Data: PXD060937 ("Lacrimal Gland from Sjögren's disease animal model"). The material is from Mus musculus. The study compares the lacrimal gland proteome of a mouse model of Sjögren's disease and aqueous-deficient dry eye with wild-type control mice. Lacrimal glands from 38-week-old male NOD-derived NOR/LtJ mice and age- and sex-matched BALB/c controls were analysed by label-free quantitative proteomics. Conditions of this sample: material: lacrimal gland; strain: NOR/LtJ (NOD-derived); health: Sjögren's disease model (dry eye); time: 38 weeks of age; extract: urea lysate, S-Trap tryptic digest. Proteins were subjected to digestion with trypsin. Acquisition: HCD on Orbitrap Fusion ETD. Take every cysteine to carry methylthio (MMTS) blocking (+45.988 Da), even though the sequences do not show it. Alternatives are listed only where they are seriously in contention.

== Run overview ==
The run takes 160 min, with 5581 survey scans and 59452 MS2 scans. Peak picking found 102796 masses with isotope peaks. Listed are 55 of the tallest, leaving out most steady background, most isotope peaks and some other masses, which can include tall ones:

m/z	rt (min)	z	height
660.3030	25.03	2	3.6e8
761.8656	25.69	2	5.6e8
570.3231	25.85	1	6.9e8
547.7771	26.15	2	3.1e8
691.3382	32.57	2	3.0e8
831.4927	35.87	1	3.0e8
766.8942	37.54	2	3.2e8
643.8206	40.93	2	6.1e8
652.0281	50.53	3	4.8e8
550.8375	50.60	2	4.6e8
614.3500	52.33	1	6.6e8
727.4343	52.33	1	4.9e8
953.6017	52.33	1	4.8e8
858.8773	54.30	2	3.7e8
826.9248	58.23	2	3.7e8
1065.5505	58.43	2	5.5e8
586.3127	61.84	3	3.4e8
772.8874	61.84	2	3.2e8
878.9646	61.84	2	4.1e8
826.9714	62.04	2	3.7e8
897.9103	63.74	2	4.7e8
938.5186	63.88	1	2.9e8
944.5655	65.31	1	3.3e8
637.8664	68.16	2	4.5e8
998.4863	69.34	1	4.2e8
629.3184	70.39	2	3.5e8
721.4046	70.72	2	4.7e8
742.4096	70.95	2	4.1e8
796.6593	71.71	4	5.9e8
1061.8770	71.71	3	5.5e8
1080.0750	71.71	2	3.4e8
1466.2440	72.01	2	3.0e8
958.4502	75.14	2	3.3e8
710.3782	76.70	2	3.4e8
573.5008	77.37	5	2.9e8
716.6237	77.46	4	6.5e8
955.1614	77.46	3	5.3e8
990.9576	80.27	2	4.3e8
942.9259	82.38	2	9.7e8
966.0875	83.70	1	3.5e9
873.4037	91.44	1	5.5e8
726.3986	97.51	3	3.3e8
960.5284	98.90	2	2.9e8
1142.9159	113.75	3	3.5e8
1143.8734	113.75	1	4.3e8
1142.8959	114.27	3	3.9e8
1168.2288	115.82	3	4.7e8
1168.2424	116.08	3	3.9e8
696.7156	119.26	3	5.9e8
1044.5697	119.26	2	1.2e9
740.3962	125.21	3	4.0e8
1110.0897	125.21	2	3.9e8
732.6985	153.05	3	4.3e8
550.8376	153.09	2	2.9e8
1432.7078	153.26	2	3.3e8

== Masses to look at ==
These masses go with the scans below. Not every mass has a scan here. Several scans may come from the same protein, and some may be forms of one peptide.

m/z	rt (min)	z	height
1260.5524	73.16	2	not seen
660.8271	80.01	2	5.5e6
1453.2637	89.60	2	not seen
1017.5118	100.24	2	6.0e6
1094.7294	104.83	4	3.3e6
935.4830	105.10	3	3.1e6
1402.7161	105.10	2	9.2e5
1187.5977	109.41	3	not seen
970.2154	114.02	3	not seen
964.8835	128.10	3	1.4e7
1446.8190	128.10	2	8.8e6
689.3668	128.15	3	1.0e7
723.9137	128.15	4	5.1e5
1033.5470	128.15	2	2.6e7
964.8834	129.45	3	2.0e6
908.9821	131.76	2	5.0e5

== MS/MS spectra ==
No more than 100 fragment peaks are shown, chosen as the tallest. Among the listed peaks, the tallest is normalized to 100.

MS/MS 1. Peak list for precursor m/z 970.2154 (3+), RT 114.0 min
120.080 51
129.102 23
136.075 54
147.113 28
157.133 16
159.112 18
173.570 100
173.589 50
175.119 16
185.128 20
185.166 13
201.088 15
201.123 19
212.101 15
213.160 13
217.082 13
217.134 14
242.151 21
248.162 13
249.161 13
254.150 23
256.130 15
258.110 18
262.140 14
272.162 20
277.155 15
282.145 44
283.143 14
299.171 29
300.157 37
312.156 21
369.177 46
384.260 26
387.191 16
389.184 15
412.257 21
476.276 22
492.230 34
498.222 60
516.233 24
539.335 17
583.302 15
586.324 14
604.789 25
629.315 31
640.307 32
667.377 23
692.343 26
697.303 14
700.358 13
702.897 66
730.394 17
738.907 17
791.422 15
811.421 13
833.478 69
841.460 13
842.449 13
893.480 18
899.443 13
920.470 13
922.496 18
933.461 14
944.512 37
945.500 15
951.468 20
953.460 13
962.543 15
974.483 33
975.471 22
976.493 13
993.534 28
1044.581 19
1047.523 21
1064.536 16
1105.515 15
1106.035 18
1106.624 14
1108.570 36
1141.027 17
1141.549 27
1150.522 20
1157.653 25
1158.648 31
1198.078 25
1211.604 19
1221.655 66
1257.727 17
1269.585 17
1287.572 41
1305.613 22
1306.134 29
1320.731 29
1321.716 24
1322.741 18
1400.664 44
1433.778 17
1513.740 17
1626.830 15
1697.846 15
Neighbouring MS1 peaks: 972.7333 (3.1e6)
Call: ALGGIGPVDLLVNNAALVIM[Oxidation]QPFLEVTK - good
Protein: Carbonyl reductase [NADPH] 2 (Cbr2, P08074)
Matched peaks:
ion	m/z
y7	833.478
y10	1221.655
immonium F	120.080
y8-NH3	944.512
y9	1108.570
y10-CH4SO M+1	1158.648
b4	299.171
y11	1320.731
y1	147.113
a5	384.260
y10-CH4SO	1157.653
y1-H2O	129.102
y4	476.276
b3	242.151
b5	412.257
b2	185.128
y16-H2O^2	893.480
a2	157.133
y2	248.162

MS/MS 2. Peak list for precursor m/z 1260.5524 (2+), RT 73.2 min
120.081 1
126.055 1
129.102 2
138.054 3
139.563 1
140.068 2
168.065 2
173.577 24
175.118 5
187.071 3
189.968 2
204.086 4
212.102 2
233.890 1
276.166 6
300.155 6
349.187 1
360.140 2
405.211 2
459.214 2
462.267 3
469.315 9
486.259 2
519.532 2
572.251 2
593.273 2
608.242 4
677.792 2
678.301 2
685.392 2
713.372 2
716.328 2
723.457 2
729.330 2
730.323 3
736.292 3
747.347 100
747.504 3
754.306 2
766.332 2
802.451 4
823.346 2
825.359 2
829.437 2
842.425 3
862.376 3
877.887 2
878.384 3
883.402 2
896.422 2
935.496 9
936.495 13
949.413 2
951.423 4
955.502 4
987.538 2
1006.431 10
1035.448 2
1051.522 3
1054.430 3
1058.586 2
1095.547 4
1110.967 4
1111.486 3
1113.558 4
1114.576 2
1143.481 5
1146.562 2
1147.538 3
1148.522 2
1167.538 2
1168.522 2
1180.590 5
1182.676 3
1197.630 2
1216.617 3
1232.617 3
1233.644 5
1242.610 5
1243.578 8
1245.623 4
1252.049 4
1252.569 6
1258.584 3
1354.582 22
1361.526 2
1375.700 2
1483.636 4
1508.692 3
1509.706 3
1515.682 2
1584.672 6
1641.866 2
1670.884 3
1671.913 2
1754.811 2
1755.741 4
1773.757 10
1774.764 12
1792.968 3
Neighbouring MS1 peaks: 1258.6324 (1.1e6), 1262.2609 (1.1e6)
Call: GELLGCFGLTEPNHGSDPGGMETR - firm
Protein: Glutaryl-CoA dehydrogenase, mitochondrial (Gcdh, Q60759)
Matched peaks:
ion	m/z
y7	747.347
y13	1354.582
b17 M+1	1774.764
b17	1773.757
y10	1006.431
b3	300.155
y2	276.166
y15	1584.672
y1	175.118
y11	1143.481
y21^2	1110.967
b17-H2O	1755.741
precursor-NH3^2	1252.049
y18^2	951.423
internal PNHGSD	608.242
y14	1483.636
y7-NH3	730.323
b2	187.071
y20^2	1054.430
b17-H2O^2	878.384
y8	862.376
b8	823.346
y22^2	1167.538
y5	593.273
b11-H2O	1148.522
y17	1754.811
y3	405.211
y9	949.413
y17^2	877.887
b7	766.332
y13^2	677.792
y7-H2O	729.330
internal PN	212.102
immonium F	120.081

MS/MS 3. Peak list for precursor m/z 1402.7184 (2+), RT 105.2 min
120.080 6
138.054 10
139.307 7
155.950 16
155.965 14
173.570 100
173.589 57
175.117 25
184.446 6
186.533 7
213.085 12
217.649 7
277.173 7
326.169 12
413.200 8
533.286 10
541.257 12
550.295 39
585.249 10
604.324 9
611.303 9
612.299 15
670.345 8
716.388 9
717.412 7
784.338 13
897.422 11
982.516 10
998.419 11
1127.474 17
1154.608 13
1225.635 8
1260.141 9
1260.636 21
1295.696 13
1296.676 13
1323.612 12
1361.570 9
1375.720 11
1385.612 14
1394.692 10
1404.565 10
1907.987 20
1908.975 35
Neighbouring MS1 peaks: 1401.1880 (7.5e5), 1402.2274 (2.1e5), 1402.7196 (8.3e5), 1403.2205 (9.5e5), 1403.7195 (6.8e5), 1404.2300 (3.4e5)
Call: GDIPDLSQAPSSLLDALEQHLASLEGK - good
Protein: Phosphatidylinositol-binding clathrin assembly protein (Picalm, Q7M6Y3)
Matched peaks:
ion	m/z
y18 M+1	1908.975
y24^2 M+1	1260.636
y18	1907.987
y12	1295.696
b9	897.422
y5	533.286
y9	982.516
b14	1394.692
y24^2	1260.141
y6	604.324
b6	611.303
y7	717.412

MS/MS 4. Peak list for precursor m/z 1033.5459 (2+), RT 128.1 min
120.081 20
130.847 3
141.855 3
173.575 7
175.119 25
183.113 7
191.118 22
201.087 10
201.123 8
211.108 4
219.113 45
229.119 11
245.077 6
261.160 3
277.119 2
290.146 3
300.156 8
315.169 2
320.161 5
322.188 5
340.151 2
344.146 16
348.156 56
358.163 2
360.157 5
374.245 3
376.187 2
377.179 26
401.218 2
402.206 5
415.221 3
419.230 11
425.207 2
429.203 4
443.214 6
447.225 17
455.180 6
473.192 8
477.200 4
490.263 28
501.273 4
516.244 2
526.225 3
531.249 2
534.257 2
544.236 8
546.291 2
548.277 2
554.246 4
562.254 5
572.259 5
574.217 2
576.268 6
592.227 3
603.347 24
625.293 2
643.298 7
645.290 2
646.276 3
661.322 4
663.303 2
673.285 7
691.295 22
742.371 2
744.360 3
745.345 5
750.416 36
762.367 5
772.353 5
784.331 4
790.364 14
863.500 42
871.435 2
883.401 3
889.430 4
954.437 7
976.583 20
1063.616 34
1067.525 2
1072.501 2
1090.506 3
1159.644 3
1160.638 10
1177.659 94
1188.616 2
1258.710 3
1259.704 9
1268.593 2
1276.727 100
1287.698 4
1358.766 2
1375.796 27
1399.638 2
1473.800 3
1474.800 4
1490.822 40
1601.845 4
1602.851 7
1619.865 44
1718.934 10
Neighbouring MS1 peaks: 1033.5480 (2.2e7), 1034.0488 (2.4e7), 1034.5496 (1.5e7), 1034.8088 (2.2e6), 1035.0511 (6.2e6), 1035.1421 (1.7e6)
Call: FAEVEDVVNSILFLLSDR - firm
Protein: Carbonyl reductase [NADPH] 2 (Cbr2, P08074)
Matched peaks:
ion	m/z
y11	1276.727
y10	1177.659
b3	348.156
b2	219.113
y14	1619.865
y7	863.500
y13	1490.822
y6	750.416
y9	1063.616
y4	490.263
y12	1375.796
y3	377.179
y1	175.119
y5	603.347
a2	191.118
b6	691.295
y8	976.583
immonium F	120.081
b4	447.225
internal VED	344.146
b7	790.364
a4	419.230
internal EV	229.119
y10-NH3	1160.638
internal AE	201.087
y15	1718.934
y11-NH3	1259.704
internal EVED	473.192
internal SI	201.123
internal AEV	300.156
y14-NH3	1602.851
internal SI-H2O	183.113
b6-H2O	673.285
internal ED	245.077
internal VEDV	443.214
b5	576.268
a7	762.367
b7-H2O	772.353
a3	320.161
b8	889.430
y14-H2O	1601.845
y13-NH3 M+1	1474.800
internal EV-H2O	211.108
internal LF	261.160
y2	290.146
y11-H2O	1258.710
y10-H2O	1159.644
b10	1090.506
internal ILF	374.245
y13-NH3	1473.800
internal NSI	315.169
internal EVE-H2O	340.151
internal EVE	358.163
y12-NH3	1358.766
b10-H2O	1072.501
a6	663.303

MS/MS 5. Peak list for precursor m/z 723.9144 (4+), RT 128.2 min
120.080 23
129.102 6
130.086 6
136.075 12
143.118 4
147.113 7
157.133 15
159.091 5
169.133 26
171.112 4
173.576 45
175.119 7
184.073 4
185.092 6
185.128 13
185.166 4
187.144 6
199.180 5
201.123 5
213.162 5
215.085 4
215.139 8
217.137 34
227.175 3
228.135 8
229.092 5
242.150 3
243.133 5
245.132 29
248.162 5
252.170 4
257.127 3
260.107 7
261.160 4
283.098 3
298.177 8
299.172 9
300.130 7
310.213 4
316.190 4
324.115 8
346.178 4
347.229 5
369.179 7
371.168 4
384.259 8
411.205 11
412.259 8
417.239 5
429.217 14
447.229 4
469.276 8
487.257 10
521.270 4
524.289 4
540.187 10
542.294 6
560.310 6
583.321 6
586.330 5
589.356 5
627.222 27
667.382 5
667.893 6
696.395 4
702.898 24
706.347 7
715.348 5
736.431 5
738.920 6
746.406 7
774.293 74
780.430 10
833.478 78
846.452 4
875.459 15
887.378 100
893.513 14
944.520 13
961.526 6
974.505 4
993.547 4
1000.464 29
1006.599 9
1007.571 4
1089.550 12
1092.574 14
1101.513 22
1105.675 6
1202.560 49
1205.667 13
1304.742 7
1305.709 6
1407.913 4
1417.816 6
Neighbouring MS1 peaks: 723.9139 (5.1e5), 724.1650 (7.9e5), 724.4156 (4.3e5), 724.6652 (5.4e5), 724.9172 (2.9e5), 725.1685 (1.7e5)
Against scan 1, this peptide measures about 16.00 Da lighter. The peaks in common include that scan's b2, b3, b4, b5, y1, y2 and y7. Moved by the same mass: scan 1's y9 to 1092.574, y10 to 1205.667, y11 to 1304.742.
Call: ALGGIGPVDLLVNNAALVIMQPFLEVTK - firm
Protein: Carbonyl reductase [NADPH] 2 (Cbr2, P08074)
Matched peaks:
ion	m/z
y7	833.478
immonium F	120.080
a2	157.133
y9	1092.574
b10	893.513
y10	1205.667
y8-NH3	944.520
b2	185.128
b9	780.430
internal PFLE	487.257
b11	1006.599
b4	299.172
internal LGG	228.135
a5	384.259
b6	469.276
b5	412.259
y11	1304.742
internal GPVD	369.179
internal NNA	300.130
y1	147.113
y1-H2O	129.102
y8	961.526
y1-NH3	130.086
y12	1417.816
b12	1105.675
y6	736.431
y5	589.356
y3	347.229
y7^2	417.239
y2	248.162
internal NNAA	371.168
b3	242.150
internal NAA	257.127
Looks chimeric with: LMTTILFSSECR, charge 2, m/z 723.84; its peaks: y1 175.119, b2 245.132, y2 324.115, b3 346.178, b4 447.229, b5 560.310, y5 627.222, y6 774.293, y7 887.378, y8 1000.464, y9 1101.513, y10 1202.560

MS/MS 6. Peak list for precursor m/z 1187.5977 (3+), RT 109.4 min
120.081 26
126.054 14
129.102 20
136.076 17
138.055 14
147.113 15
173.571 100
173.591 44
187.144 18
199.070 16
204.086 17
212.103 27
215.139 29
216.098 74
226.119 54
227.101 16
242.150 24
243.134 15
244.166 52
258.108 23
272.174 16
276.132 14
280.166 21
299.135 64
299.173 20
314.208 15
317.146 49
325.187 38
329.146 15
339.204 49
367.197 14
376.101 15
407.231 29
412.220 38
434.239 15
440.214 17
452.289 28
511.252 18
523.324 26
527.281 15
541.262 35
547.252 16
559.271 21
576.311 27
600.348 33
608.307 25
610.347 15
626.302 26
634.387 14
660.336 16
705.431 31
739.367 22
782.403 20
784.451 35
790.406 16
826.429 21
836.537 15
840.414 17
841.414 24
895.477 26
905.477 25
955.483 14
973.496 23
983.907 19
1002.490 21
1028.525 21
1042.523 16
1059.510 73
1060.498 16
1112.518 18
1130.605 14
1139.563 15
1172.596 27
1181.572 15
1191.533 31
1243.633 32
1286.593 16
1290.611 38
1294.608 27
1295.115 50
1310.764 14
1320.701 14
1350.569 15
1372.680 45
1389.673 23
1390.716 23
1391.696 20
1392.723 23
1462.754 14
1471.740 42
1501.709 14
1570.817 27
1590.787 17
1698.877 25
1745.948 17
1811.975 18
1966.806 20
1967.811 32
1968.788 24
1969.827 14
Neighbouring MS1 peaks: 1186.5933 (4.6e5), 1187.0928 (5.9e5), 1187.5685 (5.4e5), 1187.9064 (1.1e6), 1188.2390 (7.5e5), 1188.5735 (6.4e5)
Call: unassigned

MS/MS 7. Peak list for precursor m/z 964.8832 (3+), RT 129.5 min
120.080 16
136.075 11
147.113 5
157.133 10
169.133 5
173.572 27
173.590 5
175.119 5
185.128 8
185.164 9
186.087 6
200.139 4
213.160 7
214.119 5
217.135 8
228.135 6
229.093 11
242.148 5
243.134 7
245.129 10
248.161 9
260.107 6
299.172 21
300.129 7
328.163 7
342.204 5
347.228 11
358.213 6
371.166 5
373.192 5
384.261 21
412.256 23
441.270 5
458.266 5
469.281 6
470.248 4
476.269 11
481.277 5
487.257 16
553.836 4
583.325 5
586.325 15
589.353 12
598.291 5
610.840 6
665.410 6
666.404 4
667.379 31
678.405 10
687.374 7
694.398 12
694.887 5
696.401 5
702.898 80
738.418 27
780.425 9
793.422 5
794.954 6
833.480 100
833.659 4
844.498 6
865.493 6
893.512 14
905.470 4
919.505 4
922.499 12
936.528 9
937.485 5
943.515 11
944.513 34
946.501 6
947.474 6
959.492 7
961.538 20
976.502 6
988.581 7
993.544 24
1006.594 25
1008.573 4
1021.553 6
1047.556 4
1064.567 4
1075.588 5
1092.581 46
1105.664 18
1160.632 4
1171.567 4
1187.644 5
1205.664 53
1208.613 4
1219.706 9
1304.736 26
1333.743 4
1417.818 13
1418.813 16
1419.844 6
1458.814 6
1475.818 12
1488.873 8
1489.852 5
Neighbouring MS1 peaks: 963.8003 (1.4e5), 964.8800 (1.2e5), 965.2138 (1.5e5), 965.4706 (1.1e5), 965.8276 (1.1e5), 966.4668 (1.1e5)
Same neutral mass as scan 5, at another charge. Shared peaks include that scan's y3, y5, y7, y8, y9, y10, y11 and y12.
Call: ALGGIGPVDLLVNNAALVIMQPFLEVTK - firm
Protein: Carbonyl reductase [NADPH] 2 (Cbr2, P08074)
Matched peaks:
ion	m/z
y7	833.480
y10	1205.664
y9	1092.581
y8-NH3	944.513
y11	1304.736
b11	1006.594
b5	412.256
b4	299.172
a5	384.261
y8	961.538
b12	1105.664
immonium F	120.080
internal PFLE	487.257
y12 M+1	1418.813
internal PFLEV	586.325
b10	893.512
y12	1417.818
b16	1475.818
y5	589.353
internal NN	229.093
y8-H2O	943.515
y4	476.269
y3	347.228
a2	157.133
internal PF	245.129
b13	1219.706
y2	248.161
internal LV-CO	185.164
b9	780.425
internal PF-CO	217.135
b2	185.128
y13	1488.873
b11-H2O	988.581
internal LE	243.134
internal PFLEVT	687.374
internal VNN	328.163
internal LV	213.160
internal NNA	300.129
internal MQ	260.107
b6	469.281
internal PFL	358.213
b16-NH3	1458.814
internal NA	186.087
internal LGG	228.135
internal DLL	342.204
y1	147.113
internal VDLL	441.270
internal NNAA	371.166
y10-H2O	1187.644
y4-H2O	458.266
internal IMQ	373.192
b3	242.148
internal VN	214.119
y8^2	481.277
b14	1333.743

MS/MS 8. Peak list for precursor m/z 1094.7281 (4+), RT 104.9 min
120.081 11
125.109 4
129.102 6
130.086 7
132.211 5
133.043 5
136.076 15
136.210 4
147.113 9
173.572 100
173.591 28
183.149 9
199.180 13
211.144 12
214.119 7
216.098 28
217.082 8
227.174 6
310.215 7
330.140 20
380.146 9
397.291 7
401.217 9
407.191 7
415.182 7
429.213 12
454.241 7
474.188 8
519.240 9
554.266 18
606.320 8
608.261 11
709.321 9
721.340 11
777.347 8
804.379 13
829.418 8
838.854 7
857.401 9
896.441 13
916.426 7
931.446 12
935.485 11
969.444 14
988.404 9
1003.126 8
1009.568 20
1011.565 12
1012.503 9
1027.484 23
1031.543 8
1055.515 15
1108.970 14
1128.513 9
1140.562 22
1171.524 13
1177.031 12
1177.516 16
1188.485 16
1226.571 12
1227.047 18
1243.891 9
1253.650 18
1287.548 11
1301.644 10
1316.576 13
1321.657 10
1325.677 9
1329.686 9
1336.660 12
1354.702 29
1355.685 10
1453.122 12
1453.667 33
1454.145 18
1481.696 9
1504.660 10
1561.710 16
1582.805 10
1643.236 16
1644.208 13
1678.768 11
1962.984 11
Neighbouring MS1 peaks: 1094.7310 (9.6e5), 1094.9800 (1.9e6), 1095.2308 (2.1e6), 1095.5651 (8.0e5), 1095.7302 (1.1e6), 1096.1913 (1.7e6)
Call: SQNVSMESEVYDTPENIVHGSGSQ[Deamidated]LFDHVAECLGDFMEK - fair; or SQNVSMESEVYDTPEN[Deamidated]IVHGSGSQLFDHVAECLGDFMEK - speculative; or SQNVSMESEVYDTPENIVHGSGSQLFDHVAECLGDFMEK with an M+1 precursor - speculative
Protein: Isoform HK1 of Hexokinase-1 (Hk1, P17710-3) (or a close relative), if the peptide is right
Matched peaks (top candidate):
ion	m/z
y26^2	1453.667
b2	216.098
b3	330.140
y22^2	1227.047
y4	554.266
y29^2	1643.236
y21^2	1177.516
y10	1188.485
y28^2	1561.710
immonium Y	136.076
y26^3	969.444
b20^2	1108.970
y35^3	1316.576
b4	429.213
y11	1287.548
immonium F	120.081
y8	988.404
y33^3	1243.891
internal YDT	380.146
y1	147.113
a4	401.217
y27^3	1003.126
y3	407.191
y1-NH3	130.086
y1-H2O	129.102

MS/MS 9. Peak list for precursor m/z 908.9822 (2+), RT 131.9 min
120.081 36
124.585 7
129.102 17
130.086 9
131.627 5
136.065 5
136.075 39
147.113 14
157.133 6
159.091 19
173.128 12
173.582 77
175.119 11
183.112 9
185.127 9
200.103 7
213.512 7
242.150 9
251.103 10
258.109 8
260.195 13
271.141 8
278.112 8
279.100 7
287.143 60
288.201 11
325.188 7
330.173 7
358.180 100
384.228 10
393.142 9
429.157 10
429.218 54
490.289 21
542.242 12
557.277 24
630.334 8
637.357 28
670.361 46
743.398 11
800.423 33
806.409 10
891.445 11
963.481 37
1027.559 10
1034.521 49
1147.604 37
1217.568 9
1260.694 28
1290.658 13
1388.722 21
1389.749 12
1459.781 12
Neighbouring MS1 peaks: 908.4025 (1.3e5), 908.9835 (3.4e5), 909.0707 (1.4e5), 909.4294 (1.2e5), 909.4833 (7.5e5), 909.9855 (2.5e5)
Call: [Acetyl]-MIAAQLLAYYFTELK - firm
Protein: Isoform HK1 of Hexokinase-1 (Hk1, P17710-3) (or a close relative)
Matched peaks:
ion	m/z
b3	358.180
b2	287.143
b4	429.218
y8	1034.521
b6	670.361
immonium Y	136.075
y9	1147.604
y7	963.481
immonium F	120.081
y6	800.423
y5	637.357
y10	1260.694
b5	557.277
y4	490.289
y1-H2O	129.102
y1	147.113
y2	260.195
y12	1459.781
internal IAAQ	384.228
y1-NH3	130.086
internal QL	242.150
internal IA	185.127
internal AAQ	271.141
internal AQ	200.103
internal IA-CO	157.133

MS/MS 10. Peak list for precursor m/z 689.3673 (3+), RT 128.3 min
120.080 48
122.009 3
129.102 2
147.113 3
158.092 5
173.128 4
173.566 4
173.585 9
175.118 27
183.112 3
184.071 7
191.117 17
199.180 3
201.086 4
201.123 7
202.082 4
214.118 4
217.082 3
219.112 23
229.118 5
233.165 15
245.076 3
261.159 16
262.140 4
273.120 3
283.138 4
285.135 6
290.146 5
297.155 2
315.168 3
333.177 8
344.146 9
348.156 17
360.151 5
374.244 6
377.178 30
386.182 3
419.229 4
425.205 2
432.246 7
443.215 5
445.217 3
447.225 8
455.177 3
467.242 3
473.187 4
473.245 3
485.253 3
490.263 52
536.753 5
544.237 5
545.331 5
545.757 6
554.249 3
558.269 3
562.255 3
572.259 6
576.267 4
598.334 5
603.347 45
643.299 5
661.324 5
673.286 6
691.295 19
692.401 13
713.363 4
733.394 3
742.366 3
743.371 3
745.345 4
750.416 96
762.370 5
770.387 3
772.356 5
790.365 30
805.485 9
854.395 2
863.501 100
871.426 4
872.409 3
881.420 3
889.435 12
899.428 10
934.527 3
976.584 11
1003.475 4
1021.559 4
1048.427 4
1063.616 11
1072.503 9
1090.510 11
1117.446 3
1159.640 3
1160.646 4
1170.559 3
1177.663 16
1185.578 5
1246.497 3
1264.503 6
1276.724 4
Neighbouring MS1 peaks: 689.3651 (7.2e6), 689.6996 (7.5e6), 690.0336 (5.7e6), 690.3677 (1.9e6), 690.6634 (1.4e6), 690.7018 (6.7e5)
Same neutral mass as scan 4, in a different charge state and at about the same time. Recurring here: scan 4's y4, y5, y6, y7, y8, y9, y10 and y11.
Call: FAEVEDVVNSILFLLSDR - firm
Protein: Carbonyl reductase [NADPH] 2 (Cbr2, P08074)
Matched peaks:
ion	m/z
y7	863.501
y6	750.416
y4	490.263
immonium F	120.080
y5	603.347
y3	377.178
b7	790.365
y1	175.118
b2	219.112
b6	691.295
b3	348.156
a2	191.117
internal LF	261.159
y10	1177.663
internal LF-CO	233.165
b8	889.435
b10	1090.510
y9	1063.616
y8	976.584
b10-H2O	1072.503
internal VED	344.146
b4	447.225
internal NS-H2O	184.071
internal SI	201.123
b6-H2O	673.286
internal ILF	374.244
y3-NH3	360.151
b7-H2O	772.356
a7	762.370
internal VEDV	443.215
internal EV	229.118
y2	290.146
b11-H2O	1185.578
y1-NH3	158.092
b9	1003.475
internal VN	214.118
b5	576.267
internal NS	202.082
a4	419.229
internal SI-CO	173.128
internal AE	201.086
internal EVED	473.187
y11	1276.724
y10-H2O M+1	1160.646
b8-H2O	871.426
y2-NH3	273.120
internal NSI	315.168
internal SI-H2O	183.112
internal ED	245.076
internal ED-CO	217.082
y10-H2O	1159.640
y6-NH3	733.394
internal NSI-H2O	297.155
Looks chimeric with: FHTVIDGECSEIFLVADK, charge 3, m/z 690.33; its peaks: y1 147.113, y2 262.140, b2 285.135, y3 333.177, b3 386.182, y4 432.246, b4 485.253, y5 545.331, b5 598.334, y6 692.401, b6 713.363, b7 770.387, y7 805.485, b8 899.428, y8 934.527, y9 1021.559, b9 1048.427, y10 1170.559, b11 1264.503

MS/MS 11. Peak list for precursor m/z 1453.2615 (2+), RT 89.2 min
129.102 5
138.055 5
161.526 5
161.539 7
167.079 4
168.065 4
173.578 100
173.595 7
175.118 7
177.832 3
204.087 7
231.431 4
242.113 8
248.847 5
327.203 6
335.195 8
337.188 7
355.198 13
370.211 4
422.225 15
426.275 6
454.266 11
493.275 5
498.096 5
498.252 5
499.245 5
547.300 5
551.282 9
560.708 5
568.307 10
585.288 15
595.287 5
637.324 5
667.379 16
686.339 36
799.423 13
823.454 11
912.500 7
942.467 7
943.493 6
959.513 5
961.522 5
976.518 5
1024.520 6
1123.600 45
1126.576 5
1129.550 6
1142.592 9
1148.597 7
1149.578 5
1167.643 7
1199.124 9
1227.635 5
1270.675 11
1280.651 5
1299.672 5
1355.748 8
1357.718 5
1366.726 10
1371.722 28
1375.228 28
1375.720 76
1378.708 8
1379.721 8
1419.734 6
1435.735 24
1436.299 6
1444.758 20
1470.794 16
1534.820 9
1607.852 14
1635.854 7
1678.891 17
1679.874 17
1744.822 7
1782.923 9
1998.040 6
Call: GVPGSIVNVSSMVAHVTFPNLITYSSTK - firm
Protein: Carbonyl reductase [NADPH] 2 (Cbr2, P08074)
Matched peaks:
ion	m/z
y26^2 M+1	1375.720
y10	1123.600
y6	686.339
y26^2	1375.228
y12	1371.722
b15	1435.735
precursor-NH3^2	1444.758
y15	1678.891
y13	1470.794
y5	585.288
y4	422.225
y14	1607.852
y7	799.423
internal PGSI	355.198
internal PGSIV	454.266
y11	1270.675
b9	823.454
internal PGSIVN	568.307
y26-NH3^2	1366.726
b16	1534.820
b18	1782.923
internal PGS	242.113
y3	335.195
y8	912.500
b17	1635.854
y21^2	1148.597
internal IVN	327.203
internal IVNV	426.275
b13	1227.635
b14-H2O	1280.651
a2	129.102
b6-H2O	493.275

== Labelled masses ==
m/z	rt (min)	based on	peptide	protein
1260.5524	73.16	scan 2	GELLGCFGLTEPNHGSDPGGMETR	Gcdh
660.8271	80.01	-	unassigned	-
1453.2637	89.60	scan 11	GVPGSIVNVSSMVAHVTFPNLITYSSTK	Cbr2
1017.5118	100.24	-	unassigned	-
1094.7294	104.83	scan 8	SQNVSMESEVYDTPENIVHGSGSQ[Deamidated]LFDHVAECLGDFMEK (uncertain)	Hk1 (or a close relative), if the peptide is right
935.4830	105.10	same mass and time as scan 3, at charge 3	GDIPDLSQAPSSLLDALEQHLASLEGK	Picalm
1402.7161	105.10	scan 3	GDIPDLSQAPSSLLDALEQHLASLEGK	Picalm
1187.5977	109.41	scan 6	unassigned	-
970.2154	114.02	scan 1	ALGGIGPVDLLVNNAALVIM[Oxidation]QPFLEVTK	Cbr2
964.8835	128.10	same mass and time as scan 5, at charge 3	ALGGIGPVDLLVNNAALVIMQPFLEVTK	Cbr2
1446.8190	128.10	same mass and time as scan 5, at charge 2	ALGGIGPVDLLVNNAALVIMQPFLEVTK	Cbr2
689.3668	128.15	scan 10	FAEVEDVVNSILFLLSDR	Cbr2
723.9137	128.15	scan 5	ALGGIGPVDLLVNNAALVIMQPFLEVTK	Cbr2
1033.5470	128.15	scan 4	FAEVEDVVNSILFLLSDR	Cbr2
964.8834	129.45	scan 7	ALGGIGPVDLLVNNAALVIMQPFLEVTK	Cbr2
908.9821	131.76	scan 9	[Acetyl]-MIAAQLLAYYFTELK	Hk1 (or a close relative)

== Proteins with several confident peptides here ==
- Scans 1, 4, 5, 7, 10 and 11: 3 peptides of Carbonyl reductase [NADPH] 2 (Cbr2, P08074). These scans cover residues 70-97, 126-153 and 209-226 of its 244 residues.